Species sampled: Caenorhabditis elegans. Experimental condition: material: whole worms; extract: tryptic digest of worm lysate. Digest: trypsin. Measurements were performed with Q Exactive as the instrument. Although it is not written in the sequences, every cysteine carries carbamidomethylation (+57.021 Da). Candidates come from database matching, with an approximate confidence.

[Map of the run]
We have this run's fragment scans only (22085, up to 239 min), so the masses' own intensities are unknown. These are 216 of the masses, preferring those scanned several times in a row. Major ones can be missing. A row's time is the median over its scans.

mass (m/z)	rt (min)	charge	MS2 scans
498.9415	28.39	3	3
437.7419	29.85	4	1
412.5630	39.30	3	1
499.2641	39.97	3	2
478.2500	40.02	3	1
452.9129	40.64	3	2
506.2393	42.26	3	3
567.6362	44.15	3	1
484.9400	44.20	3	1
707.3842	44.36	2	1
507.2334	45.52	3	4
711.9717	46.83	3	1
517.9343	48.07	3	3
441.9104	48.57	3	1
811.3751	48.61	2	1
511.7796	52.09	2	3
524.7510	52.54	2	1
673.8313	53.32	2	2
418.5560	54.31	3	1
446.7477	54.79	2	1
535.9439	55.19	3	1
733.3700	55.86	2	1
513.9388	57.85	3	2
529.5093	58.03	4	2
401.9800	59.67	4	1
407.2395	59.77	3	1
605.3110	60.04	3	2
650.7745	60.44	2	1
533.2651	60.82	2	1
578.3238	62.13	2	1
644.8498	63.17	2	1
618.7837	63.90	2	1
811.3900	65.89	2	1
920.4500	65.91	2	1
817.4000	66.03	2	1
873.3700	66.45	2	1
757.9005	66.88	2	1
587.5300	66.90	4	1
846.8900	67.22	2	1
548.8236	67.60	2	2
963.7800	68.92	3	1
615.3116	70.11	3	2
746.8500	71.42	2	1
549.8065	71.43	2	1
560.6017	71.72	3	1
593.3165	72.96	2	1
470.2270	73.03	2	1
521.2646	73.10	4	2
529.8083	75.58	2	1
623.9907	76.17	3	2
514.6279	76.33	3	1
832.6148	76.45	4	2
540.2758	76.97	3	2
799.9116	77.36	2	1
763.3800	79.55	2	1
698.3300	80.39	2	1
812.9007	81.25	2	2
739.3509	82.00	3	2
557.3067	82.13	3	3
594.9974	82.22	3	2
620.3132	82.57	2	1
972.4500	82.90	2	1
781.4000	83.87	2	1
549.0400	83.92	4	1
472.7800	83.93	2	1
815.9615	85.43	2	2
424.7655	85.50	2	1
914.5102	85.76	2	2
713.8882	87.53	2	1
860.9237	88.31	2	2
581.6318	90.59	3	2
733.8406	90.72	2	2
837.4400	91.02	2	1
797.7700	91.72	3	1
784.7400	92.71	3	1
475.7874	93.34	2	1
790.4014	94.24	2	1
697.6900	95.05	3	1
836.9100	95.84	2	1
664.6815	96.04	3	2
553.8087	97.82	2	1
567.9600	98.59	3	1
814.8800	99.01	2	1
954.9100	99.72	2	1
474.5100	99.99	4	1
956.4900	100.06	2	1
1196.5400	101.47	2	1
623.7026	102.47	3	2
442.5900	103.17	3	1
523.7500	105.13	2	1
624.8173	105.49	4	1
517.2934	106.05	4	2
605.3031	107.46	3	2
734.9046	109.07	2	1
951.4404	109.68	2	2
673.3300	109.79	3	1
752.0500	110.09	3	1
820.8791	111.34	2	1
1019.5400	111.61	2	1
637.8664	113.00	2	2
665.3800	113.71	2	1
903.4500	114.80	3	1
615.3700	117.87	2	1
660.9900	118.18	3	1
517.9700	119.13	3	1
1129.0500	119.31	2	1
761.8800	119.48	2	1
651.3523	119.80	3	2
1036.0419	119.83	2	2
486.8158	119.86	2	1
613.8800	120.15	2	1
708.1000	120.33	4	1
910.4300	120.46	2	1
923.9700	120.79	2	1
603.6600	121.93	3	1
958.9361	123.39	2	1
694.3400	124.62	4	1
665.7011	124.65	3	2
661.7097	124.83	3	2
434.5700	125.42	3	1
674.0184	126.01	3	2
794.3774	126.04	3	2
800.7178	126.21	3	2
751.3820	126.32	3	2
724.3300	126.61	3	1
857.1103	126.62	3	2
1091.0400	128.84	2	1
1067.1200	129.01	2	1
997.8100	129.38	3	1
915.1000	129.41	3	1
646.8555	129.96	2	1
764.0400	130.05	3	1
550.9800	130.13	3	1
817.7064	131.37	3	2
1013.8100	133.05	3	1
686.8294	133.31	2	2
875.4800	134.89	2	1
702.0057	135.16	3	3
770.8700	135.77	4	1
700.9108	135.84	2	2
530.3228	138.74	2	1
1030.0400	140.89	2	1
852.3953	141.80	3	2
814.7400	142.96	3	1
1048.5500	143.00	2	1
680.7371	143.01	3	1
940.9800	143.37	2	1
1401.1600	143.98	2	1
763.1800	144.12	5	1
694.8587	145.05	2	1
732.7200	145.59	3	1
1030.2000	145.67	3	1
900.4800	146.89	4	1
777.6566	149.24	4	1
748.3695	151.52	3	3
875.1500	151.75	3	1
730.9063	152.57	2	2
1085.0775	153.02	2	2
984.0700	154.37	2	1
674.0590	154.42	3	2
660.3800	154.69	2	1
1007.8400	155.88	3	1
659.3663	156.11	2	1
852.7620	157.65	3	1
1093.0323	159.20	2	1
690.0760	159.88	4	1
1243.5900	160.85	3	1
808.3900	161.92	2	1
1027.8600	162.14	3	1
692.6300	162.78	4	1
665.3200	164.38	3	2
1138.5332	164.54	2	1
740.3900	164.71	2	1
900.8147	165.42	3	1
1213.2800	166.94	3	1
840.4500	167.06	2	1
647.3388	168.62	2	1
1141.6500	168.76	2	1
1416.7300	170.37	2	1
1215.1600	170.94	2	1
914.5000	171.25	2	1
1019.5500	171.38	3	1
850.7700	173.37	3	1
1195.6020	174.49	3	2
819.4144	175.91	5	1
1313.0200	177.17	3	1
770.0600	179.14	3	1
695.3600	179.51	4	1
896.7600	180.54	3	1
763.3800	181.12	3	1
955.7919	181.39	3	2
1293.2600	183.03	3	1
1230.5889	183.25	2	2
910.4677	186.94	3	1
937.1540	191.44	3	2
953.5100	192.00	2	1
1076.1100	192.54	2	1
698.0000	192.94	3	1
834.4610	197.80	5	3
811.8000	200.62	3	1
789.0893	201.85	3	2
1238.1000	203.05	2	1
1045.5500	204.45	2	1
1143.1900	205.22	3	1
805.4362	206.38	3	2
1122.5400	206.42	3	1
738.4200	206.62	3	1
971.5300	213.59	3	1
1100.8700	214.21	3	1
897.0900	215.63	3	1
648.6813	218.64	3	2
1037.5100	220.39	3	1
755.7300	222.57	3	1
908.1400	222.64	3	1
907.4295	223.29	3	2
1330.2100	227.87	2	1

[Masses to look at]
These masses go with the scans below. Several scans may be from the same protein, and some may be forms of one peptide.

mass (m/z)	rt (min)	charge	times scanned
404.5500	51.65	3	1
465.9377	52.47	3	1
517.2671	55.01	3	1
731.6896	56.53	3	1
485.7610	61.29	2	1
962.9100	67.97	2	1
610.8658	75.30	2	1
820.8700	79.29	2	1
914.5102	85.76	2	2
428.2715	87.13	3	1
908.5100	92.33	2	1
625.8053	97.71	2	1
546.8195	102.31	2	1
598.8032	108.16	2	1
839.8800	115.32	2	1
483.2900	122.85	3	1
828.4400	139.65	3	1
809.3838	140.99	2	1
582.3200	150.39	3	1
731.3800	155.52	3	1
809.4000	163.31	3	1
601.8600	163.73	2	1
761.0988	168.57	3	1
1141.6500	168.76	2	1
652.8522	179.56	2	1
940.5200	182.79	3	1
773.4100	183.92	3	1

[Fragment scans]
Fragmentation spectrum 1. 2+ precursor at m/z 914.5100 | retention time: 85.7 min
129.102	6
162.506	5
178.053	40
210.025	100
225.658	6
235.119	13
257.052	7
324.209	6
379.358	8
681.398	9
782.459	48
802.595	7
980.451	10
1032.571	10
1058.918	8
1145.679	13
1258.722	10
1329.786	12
Ranked matches: {"TYPHAIIAGIDRYPLK": "very likely"}
Fragment ions: [(129.102, "y1-H2O"), (782.459, "y14 2+"), (1032.571, "y9"), (1145.679, "y10"), (1329.786, "y12")]

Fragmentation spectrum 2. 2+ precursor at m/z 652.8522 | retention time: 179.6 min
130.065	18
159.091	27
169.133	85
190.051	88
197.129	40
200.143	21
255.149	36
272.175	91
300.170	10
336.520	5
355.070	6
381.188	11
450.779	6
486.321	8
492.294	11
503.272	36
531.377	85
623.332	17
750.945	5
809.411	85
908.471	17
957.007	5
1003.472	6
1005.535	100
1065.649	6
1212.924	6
Ranked matches: {"WLPVWMGFLR": "near certain"}
Fragment ions: [(159.091, "imm W"), (169.133, "internal PV-CO"), (197.129, "internal PV"), (272.175, "a2"), (300.170, "b2"), (492.294, "y4"), (503.272, "y8 2+"), (623.332, "y5"), (809.411, "y6"), (908.471, "y7"), (1005.535, "y8")]

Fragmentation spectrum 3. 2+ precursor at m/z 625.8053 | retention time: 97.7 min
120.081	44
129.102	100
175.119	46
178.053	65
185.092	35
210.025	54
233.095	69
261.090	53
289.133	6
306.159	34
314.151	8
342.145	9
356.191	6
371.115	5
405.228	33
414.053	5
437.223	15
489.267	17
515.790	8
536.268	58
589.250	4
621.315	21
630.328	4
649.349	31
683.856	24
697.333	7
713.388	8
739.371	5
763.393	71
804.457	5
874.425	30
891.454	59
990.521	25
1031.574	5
Ranked matches: {"EMVQNLMVMR": "near certain"}
Fragment ions: [(175.119, "y1"), (233.095, "a2"), (261.090, "b2"), (289.133, "y2-NH3"), (306.159, "y2"), (342.145, "b3-H2O"), (356.191, "internal QNL"), (405.228, "y3"), (536.268, "y4"), (649.349, "y5"), (697.333, "b6-H2O"), (763.393, "y6"), (874.425, "y7-NH3"), (891.454, "y7"), (990.521, "y8")]

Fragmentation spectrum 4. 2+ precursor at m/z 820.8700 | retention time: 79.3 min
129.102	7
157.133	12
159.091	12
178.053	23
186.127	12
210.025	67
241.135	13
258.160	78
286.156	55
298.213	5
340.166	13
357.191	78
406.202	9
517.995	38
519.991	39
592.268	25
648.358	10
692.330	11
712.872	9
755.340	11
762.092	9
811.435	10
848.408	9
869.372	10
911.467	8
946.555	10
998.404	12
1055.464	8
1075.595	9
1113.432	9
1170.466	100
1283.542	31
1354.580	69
Ranked matches: no reliable match

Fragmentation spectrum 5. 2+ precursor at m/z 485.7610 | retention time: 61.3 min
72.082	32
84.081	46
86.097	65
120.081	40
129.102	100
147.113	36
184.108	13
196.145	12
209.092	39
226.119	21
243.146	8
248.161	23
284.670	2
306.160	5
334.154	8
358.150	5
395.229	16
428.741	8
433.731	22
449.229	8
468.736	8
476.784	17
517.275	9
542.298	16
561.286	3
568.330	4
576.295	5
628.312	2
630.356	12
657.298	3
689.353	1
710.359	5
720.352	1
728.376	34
Ranked matches: {"NKWFFTK": "near certain"}
Fragment ions: [(84.081, "imm K-NH3"), (120.081, "imm F"), (129.102, "y1-H2O"), (147.113, "y1"), (226.119, "b2-NH3"), (243.146, "b2"), (248.161, "y2"), (395.229, "y3"), (428.741, "y6 2+"), (542.298, "y4"), (576.295, "b4"), (710.359, "y5-H2O"), (728.376, "y5")]

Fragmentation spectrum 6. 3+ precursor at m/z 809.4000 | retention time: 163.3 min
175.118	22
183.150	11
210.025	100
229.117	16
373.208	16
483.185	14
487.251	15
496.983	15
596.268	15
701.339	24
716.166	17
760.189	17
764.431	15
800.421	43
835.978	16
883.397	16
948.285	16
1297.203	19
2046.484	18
Ranked matches: {"VEVPNMNPGTFYYLVVDNPEK as its M+1 isotope": "likely", "VEVPNMN(deam)PGTFYYLVVDNPEK": "long shot"}
The extra dalton could be deamidation or an isotope peak.
Fragment ions for the leading candidate: [(229.117, "b2"), (373.208, "y3"), (487.251, "y4"), (701.339, "y6"), (800.421, "y7")]

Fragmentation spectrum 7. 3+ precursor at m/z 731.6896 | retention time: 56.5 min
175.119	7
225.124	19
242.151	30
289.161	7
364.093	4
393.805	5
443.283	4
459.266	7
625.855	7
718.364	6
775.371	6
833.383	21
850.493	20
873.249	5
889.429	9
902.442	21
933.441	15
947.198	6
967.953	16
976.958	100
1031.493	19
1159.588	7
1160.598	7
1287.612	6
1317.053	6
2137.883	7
Ranked matches: {"LQSSIDDFQKESNNQAVNR": "near certain"}
Fragment ions: [(175.119, "y1"), (225.124, "b2-NH3"), (242.151, "b2"), (289.161, "y2"), (459.266, "y4"), (775.371, "y13 2+"), (889.429, "y15 2+"), (902.442, "y8"), (967.953, "y17-NH3 2+"), (1031.493, "y9"), (1159.588, "y10"), (1160.598, "y10 M+1")]

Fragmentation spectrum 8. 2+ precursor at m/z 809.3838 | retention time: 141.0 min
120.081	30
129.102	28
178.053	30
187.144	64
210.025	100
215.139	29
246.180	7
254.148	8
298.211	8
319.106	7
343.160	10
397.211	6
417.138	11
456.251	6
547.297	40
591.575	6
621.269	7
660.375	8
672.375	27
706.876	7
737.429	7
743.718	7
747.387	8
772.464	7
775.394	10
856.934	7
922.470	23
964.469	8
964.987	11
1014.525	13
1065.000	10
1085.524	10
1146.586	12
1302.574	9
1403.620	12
Ranked matches: {"TLTGCYFDWDIVK": "near certain"}
Fragment ions: [(120.081, "imm F"), (129.102, "y1-H2O"), (187.144, "a2"), (215.139, "b2"), (246.180, "y2"), (319.106, "internal TGC"), (417.138, "internal DWD"), (660.375, "y5"), (775.394, "y6"), (922.470, "y7"), (1085.524, "y8"), (1302.574, "y10"), (1403.620, "y11")]

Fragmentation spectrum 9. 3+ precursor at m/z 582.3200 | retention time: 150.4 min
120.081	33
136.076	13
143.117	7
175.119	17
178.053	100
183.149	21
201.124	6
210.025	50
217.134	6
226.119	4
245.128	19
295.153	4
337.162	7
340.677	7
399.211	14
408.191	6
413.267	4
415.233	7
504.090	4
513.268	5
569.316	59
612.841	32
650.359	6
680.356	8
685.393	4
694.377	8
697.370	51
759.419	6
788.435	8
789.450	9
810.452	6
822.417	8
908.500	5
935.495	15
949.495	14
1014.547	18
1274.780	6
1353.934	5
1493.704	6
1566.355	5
Ranked matches: {"LPFYPIGFIQGLSHR": "near certain"}
Fragment ions: [(120.081, "imm F"), (136.076, "imm Y"), (175.119, "y1"), (183.149, "a2"), (201.124, "internal LS"), (217.134, "internal PF-CO"), (245.128, "internal PF"), (295.153, "y2-NH3"), (340.677, "y6-NH3 2+"), (399.211, "y3"), (408.191, "internal PFY"), (415.233, "internal PIGF"), (569.316, "y5"), (612.841, "y11 2+"), (680.356, "y6-NH3"), (694.377, "y12 2+"), (697.370, "y6"), (788.435, "b7"), (810.452, "y7"), (935.495, "b8"), (1014.547, "y9")]

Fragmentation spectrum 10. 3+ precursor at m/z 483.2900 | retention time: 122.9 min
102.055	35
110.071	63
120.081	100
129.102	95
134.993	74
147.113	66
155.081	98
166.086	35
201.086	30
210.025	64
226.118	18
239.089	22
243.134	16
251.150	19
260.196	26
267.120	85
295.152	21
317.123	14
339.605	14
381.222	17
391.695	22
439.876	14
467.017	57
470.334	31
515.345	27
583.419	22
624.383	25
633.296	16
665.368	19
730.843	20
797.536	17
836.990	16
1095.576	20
Ranked matches: {"EAAELHTLLPLLK": "near certain"}
Fragment ions: [(102.055, "a1"), (110.071, "imm H"), (129.102, "y1-H2O"), (147.113, "y1"), (201.086, "b2"), (260.196, "y2"), (470.334, "y4"), (515.345, "y9-H2O 2+"), (583.419, "y5"), (624.383, "y11 2+"), (633.296, "b6-H2O"), (797.536, "y7")]

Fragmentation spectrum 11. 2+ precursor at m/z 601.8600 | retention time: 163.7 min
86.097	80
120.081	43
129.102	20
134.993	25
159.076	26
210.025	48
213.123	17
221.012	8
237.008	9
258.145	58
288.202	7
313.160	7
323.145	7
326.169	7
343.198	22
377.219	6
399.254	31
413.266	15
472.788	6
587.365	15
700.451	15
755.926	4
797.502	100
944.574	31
Ranked matches: {"TGVFPLIWLR as its M+1 isotope": "near certain"}
Fragment ions: [(86.097, "imm L/I"), (120.081, "imm F"), (159.076, "b2"), (258.145, "b3"), (288.202, "y2"), (399.254, "y6 2+"), (472.788, "y7 2+"), (587.365, "y4"), (700.451, "y5"), (797.502, "y6"), (944.574, "y7")]

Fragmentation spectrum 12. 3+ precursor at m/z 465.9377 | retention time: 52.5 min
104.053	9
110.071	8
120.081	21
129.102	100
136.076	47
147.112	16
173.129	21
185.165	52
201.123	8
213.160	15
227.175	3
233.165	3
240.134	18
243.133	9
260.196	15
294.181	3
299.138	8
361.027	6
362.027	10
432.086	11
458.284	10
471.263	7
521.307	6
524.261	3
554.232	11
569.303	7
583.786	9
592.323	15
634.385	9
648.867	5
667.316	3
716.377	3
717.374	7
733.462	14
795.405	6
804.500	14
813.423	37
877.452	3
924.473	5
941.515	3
Ranked matches: {"VIIEKPFGHDLK": "near certain"}
Fragment ions: [(110.071, "imm H"), (120.081, "imm F"), (129.102, "y1-H2O"), (147.112, "y1"), (185.165, "a2"), (213.160, "b2"), (260.196, "y2"), (471.263, "y8 2+"), (554.232, "internal PFGHD"), (569.303, "y5"), (592.323, "y10 2+"), (648.867, "y11 2+"), (667.316, "internal PFGHDL"), (716.377, "y6"), (813.423, "y7"), (941.515, "y8")]

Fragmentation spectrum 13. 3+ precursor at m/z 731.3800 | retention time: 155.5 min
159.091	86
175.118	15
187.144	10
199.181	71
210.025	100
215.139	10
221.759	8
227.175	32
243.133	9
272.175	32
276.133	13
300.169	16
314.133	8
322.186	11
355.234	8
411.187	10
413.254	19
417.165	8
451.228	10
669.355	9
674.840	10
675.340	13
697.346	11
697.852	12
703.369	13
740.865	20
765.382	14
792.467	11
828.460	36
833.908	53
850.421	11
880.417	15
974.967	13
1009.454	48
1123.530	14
Ranked matches: {"IIWLWSGTLIEDGKEEFR": "near certain"}
Fragment ions: [(159.091, "imm W"), (175.118, "y1"), (187.144, "internal TL-CO"), (199.181, "a2"), (215.139, "internal TL"), (227.175, "b2"), (243.133, "internal IE"), (272.175, "internal IW-CO"), (300.169, "internal IW"), (322.186, "y2"), (413.254, "b3"), (451.228, "y3"), (697.346, "y12 2+"), (697.852, "y12 2+ M+1"), (740.865, "y13 2+"), (765.382, "y6"), (833.908, "y14 2+"), (880.417, "y7"), (974.967, "y16-NH3 2+"), (1009.454, "y8")]

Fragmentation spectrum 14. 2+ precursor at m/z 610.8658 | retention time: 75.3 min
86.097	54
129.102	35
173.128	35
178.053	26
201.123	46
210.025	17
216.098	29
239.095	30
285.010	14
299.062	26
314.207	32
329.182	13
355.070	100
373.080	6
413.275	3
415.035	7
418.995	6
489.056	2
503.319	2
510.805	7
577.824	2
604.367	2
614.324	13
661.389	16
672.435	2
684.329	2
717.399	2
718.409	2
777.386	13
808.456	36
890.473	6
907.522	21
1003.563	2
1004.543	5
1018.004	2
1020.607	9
Ranked matches: {"SLLVFGTVEKK": "near certain"}
Fragment ions: [(86.097, "imm L/I"), (129.102, "y1-H2O"), (173.128, "a2"), (201.123, "b2"), (314.207, "b3"), (413.275, "b4"), (503.319, "y4"), (510.805, "y9 2+"), (604.367, "y5"), (661.389, "y6"), (718.409, "b7"), (808.456, "y7"), (907.522, "y8"), (1020.607, "y9")]

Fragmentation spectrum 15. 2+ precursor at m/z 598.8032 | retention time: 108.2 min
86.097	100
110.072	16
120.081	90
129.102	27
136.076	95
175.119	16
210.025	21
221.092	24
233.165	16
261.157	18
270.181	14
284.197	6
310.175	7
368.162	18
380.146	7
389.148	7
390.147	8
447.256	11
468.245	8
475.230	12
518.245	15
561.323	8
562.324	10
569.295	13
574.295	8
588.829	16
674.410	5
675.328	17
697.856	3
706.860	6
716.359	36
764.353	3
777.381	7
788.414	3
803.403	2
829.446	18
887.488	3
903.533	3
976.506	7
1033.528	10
Ranked matches: {"YGFIFTGTYK": "near certain"}
Fragment ions: [(86.097, "imm L/I"), (120.081, "imm F"), (129.102, "y1-H2O"), (136.076, "imm Y"), (221.092, "b2"), (310.175, "y2"), (368.162, "b3"), (468.245, "y4"), (569.295, "y5"), (716.359, "y6"), (829.446, "y7"), (976.506, "y8"), (1033.528, "y9")]

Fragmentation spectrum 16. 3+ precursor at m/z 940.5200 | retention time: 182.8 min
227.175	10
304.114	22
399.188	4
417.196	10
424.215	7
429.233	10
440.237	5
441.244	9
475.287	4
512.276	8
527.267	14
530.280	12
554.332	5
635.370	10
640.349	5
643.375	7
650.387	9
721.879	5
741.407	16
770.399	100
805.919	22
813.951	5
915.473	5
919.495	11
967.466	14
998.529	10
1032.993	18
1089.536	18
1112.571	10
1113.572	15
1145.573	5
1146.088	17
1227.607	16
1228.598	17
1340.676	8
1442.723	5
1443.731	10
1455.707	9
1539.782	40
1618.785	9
Ranked matches: not identified
A peptide near this m/z would explain some peaks: TSDLLLLMSNLYDIDNGSLTLSHQR, charge 3, m/z 940.48; its peaks: b3 304.114, b4 417.196, y3 440.237, y4 527.267, b5 530.280, y5 640.349, y11 1227.607, y14 1618.785

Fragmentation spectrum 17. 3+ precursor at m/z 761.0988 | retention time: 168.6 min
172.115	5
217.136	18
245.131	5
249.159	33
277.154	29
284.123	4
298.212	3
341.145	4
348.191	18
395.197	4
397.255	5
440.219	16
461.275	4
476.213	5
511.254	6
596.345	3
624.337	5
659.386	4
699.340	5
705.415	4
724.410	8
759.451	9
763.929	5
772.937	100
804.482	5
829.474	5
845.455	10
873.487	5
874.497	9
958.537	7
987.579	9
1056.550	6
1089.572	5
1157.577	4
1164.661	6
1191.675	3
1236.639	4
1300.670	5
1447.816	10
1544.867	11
Ranked matches: {"LYYLALPPSVFNVVSTELKK": "very likely"}
Fragment ions: [(249.159, "a2"), (277.154, "b2"), (298.212, "internal LAL"), (348.191, "internal YLA"), (440.219, "b3"), (461.275, "internal YLAL"), (511.254, "internal YYLA"), (596.345, "a5"), (624.337, "b5"), (705.415, "y6"), (724.410, "y13 2+"), (763.929, "y14-H2O 2+"), (772.937, "y14 2+"), (804.482, "y7"), (829.474, "y15 2+"), (1164.661, "y10"), (1447.816, "y13"), (1544.867, "y14")]
Likely also present: MLEEGNFRPIIPDAGYFMLADYVHLK, charge 4, m/z 760.63; its peaks: b2 245.131, y3 397.255, y5 659.386, y7 845.455, y8 958.537, y9 1089.572, y10 1236.639, b11 1300.670

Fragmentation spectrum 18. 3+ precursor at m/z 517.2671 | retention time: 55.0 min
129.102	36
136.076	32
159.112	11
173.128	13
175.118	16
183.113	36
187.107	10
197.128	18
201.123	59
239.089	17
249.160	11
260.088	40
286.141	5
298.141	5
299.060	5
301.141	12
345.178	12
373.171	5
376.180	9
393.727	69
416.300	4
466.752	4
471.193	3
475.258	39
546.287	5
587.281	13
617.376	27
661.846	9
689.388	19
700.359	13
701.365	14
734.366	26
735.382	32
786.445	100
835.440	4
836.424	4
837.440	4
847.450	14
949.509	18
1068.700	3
Ranked matches: {"EVSGDIYPSGELKR": "very likely"}
Fragment ions: [(136.076, "imm Y"), (159.112, "internal VS-CO"), (175.118, "y1"), (187.107, "internal VS"), (201.123, "a2"), (260.088, "internal SGD"), (286.141, "internal GDI"), (298.141, "b3-H2O"), (345.178, "a4"), (373.171, "b4"), (393.727, "y7 2+"), (416.300, "y3"), (475.258, "y8 2+"), (689.388, "y6"), (786.445, "y7"), (949.509, "y8")]

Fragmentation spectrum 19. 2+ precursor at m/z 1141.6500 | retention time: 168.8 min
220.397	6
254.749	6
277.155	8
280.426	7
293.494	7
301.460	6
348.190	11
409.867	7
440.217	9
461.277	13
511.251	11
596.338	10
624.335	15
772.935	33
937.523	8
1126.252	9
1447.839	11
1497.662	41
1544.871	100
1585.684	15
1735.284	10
Ranked matches: {"LYYLALPPSVFNVVSTELKK as its M+1 isotope": "very likely"}
Fragment ions: [(277.155, "b2"), (348.190, "internal YLA"), (440.217, "b3"), (461.277, "internal YLAL"), (511.251, "internal YYLA"), (624.335, "b5"), (772.935, "y14 2+"), (1544.871, "y14")]

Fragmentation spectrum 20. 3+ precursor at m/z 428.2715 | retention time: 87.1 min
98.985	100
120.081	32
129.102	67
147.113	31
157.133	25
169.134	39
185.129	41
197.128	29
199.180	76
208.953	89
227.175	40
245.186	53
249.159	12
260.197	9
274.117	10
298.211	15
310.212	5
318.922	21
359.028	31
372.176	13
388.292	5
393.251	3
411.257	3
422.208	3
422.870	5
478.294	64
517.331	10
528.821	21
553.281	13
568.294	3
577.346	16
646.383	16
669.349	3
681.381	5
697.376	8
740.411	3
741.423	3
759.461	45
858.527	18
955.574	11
Ranked matches: {"ILTPVLEELKK": "near certain"}
Fragment ions: [(129.102, "y1-H2O"), (147.113, "y1"), (199.180, "a2"), (227.175, "b2"), (310.212, "b3-H2O"), (372.176, "internal LEE"), (388.292, "y3"), (411.257, "internal LTPV"), (478.294, "y8 2+"), (517.331, "y4"), (528.821, "y9 2+"), (568.294, "internal PVLEE"), (646.383, "y5"), (681.381, "internal PVLEEL"), (759.461, "y6"), (858.527, "y7"), (955.574, "y8")]

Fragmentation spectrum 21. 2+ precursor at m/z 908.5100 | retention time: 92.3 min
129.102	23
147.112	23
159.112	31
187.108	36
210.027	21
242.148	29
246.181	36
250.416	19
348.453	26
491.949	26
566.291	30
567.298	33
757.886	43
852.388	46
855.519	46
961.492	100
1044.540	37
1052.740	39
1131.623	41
Ranked matches: {"SVLQEKFEPGQTLIVK": "very likely"}
Fragment ions: [(129.102, "y1-H2O"), (147.112, "y1"), (159.112, "a2"), (187.108, "b2"), (242.148, "internal LQ"), (246.181, "y2"), (855.519, "y8"), (961.492, "b8"), (1131.623, "y10")]

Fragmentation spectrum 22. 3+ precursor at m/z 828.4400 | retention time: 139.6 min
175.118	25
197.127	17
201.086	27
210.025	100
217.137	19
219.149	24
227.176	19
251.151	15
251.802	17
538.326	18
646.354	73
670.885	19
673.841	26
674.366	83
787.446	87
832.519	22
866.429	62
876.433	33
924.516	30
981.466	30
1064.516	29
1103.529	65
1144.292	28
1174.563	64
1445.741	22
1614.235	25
Ranked matches: {"MILEETSRGDTLVLHLLASPMR as its M+1 isotope": "very likely"}
Fragment ions: [(175.118, "y1"), (217.137, "a2"), (673.841, "b12 2+"), (674.366, "y6"), (787.446, "y7"), (924.516, "y8"), (1445.741, "b13")]

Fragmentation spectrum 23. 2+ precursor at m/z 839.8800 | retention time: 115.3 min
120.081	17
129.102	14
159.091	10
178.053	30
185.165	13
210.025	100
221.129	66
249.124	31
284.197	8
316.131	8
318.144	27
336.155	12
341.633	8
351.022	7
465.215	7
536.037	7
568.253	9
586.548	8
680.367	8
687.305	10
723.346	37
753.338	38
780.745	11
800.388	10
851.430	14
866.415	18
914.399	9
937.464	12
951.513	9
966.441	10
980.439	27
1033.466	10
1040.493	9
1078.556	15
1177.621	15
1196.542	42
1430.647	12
Ranked matches: {"TFSFGSDALGQCGFGK": "very likely"}
Fragment ions: [(120.081, "imm F"), (129.102, "y1-H2O"), (221.129, "a2"), (249.124, "b2"), (318.144, "b3-H2O"), (336.155, "b3"), (465.215, "b4-H2O"), (568.253, "y5"), (753.338, "y7"), (866.415, "y8"), (937.464, "y9"), (1196.542, "y12"), (1430.647, "y14")]

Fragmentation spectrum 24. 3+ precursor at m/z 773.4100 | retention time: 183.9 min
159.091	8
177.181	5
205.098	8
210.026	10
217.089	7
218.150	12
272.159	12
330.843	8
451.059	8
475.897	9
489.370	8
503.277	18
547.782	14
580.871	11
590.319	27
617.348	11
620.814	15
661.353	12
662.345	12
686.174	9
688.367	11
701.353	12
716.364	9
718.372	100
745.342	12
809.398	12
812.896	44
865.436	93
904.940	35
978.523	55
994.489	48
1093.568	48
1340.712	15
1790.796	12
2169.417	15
Ranked matches: {"DLKFETPYVFVIFGASGDLAK as its M+1 isotope": "near certain"}
Fragment ions: [(205.098, "internal FG"), (218.150, "y2"), (503.277, "y5"), (590.319, "y6"), (620.814, "b10 2+"), (661.353, "y7"), (701.353, "y8-NH3"), (716.364, "b6-H2O"), (718.372, "y8"), (865.436, "y9"), (978.523, "y10"), (994.489, "b8"), (1093.568, "b9")]

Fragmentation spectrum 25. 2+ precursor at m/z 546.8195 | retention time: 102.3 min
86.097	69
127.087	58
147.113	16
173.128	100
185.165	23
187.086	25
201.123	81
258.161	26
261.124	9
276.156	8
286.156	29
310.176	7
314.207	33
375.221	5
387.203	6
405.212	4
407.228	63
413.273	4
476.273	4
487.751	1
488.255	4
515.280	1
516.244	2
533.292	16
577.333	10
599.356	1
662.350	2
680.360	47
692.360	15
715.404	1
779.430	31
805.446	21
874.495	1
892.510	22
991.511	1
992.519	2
Relative to scan 14, the neutral mass is about 128.09 Da lighter. Shared peaks include that scan's b2, b3 and b4. Moved by the same mass: that scan's y4 to 375.221 (y3 here), y5 to 476.273 (y4 here), y6 to 533.292 (y5 here), y7 to 680.360 (y6 here), y8 to 779.430 (y7 here).
Ranked matches: {"SLLVFGTVEK": "near certain"}
Fragment ions: [(86.097, "imm L/I"), (147.113, "y1"), (173.128, "a2"), (201.123, "b2"), (276.156, "y2"), (314.207, "b3"), (375.221, "y3"), (405.212, "internal VFGT"), (413.273, "b4"), (476.273, "y4"), (515.280, "y5-H2O"), (533.292, "y5"), (599.356, "b6-H2O"), (662.350, "y6-H2O"), (680.360, "y6"), (779.430, "y7"), (874.495, "y8-H2O"), (892.510, "y8")]

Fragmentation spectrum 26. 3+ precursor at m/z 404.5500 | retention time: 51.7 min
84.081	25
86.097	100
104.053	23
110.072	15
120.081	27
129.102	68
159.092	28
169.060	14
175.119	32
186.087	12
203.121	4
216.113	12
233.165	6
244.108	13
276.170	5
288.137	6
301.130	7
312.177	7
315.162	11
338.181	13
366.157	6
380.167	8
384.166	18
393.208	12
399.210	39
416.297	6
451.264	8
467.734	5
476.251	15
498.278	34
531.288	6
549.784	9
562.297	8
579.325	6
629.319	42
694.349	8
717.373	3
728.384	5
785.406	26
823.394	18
Ranked matches: {"LFKEDQIYR": "near certain"}
Fragment ions: [(84.081, "imm K-NH3"), (86.097, "imm L/I"), (120.081, "imm F"), (175.119, "y1"), (233.165, "a2"), (338.181, "y2"), (451.264, "y3"), (467.734, "y7-NH3 2+"), (476.251, "y7 2+"), (549.784, "y8 2+"), (562.297, "y4-NH3"), (579.325, "y4"), (694.349, "y5"), (823.394, "y6")]
Likely also present: ANGWGVMVSHR, charge 3, m/z 405.20; its peaks: b2 186.087, y2 312.177, y3 399.210, y4 498.278, y5 629.319, y6 728.384, y7 785.406

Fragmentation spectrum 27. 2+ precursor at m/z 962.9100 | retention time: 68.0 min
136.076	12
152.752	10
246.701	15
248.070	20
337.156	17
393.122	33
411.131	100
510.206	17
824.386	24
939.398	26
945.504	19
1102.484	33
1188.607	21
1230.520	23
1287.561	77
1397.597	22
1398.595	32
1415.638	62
Ranked matches: {"CSYVQGQYDTSEGFQR": "near certain"}
Fragment ions: [(136.076, "imm Y"), (248.070, "b2"), (393.122, "b3-H2O"), (411.131, "b3"), (510.206, "b4"), (824.386, "y7"), (939.398, "y8"), (1102.484, "y9"), (1230.520, "y10"), (1287.561, "y11"), (1397.597, "y12-H2O"), (1398.595, "y12-NH3"), (1415.638, "y12")]

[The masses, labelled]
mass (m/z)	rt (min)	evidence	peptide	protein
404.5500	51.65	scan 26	LFKEDQIYR	gspd-1
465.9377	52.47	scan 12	VIIEKPFGHDLK	gspd-1
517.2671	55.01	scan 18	EVSGDIYPSGELKR	gspd-1
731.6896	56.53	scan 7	LQSSIDDFQKESNNQAVNR	gspd-1
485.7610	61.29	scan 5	NKWFFTK	rpl-27
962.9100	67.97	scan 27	CSYVQGQYDTSEGFQR	gspd-1
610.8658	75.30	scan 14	SLLVFGTVEKK	lec-1
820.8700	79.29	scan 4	no label	-
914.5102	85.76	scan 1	TYPHAIIAGIDRYPLK	rpl-27
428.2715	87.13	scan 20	ILTPVLEELKK	gspd-1
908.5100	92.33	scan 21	SVLQEKFEPGQTLIVK	lec-1
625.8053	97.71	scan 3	EMVQNLMVMR	gspd-1
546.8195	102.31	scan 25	SLLVFGTVEK	lec-1
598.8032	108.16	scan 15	YGFIFTGTYK	gspd-1
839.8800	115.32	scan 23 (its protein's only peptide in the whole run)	TFSFGSDALGQCGFGK	herc-1 (rests on one peptide)
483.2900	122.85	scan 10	EAAELHTLLPLLK	Peroxiredoxin-like 2A (Q22020)
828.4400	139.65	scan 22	MILEETSRGDTLVLHLLASPMR as its M+1 isotope	dig-1
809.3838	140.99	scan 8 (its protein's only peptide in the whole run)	TLTGCYFDWDIVK	gbh-1 (rests on one peptide)
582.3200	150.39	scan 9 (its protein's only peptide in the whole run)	LPFYPIGFIQGLSHR	F22B5.10 (rests on one peptide)
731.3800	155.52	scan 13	IIWLWSGTLIEDGKEEFR	dig-1
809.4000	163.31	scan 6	VEVPNMNPGTFYYLVVDNPEK as its M+1 isotope (uncertain)	dig-1
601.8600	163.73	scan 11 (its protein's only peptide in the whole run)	TGVFPLIWLR as its M+1 isotope	gbh-1 (rests on one peptide)
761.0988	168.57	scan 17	LYYLALPPSVFNVVSTELKK	gspd-1
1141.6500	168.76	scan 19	LYYLALPPSVFNVVSTELKK as its M+1 isotope	gspd-1
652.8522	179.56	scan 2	WLPVWMGFLR	Peroxiredoxin-like 2A (Q22020)
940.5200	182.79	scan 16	no label	-
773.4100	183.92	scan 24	DLKFETPYVFVIFGASGDLAK as its M+1 isotope	gspd-1

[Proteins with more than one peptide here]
- Scans 1 and 5: 2 peptides of Large ribosomal subunit protein eL27 (rpl-27, P91914). These scans cover residues 37-52 and 127-133 of its 136 residues.
- Scans 2 and 10: 2 peptides of Peroxiredoxin-like 2A (CELE_R53.5, Q22020). These scans cover residues 88-100 and 143-152 of its 219 residues.
- Scans 3, 7, 12, 15, 17, 18, 19, 20, 24, 26 and 27: 10 peptides of Glucose-6-phosphate 1-dehydrogenase (gspd-1, Q27464). These scans cover residues 27-47, 107-161, 173-184, 196-204, 212-221, 382-395, 472-482 and 507-516 of its 522 residues.
- Scans 6, 13 and 22: 3 peptides of Mesocentin (dig-1, Q09165). These scans cover residues 715-732, 1973-1993 and 4827-4848 of its 13100 residues.
- Scans 8 and 11: 2 peptides of Probable gamma-butyrobetaine dioxygenase (gbh-1, Q19000). These scans cover residues 37-46 and 390-402 of its 421 residues.
- Scans 14, 21 and 25: 3 peptides of 32 kDa beta-galactoside-binding lectin (lec-1, P36573). These scans cover residues 15-30 and 165-175 of its 279 residues.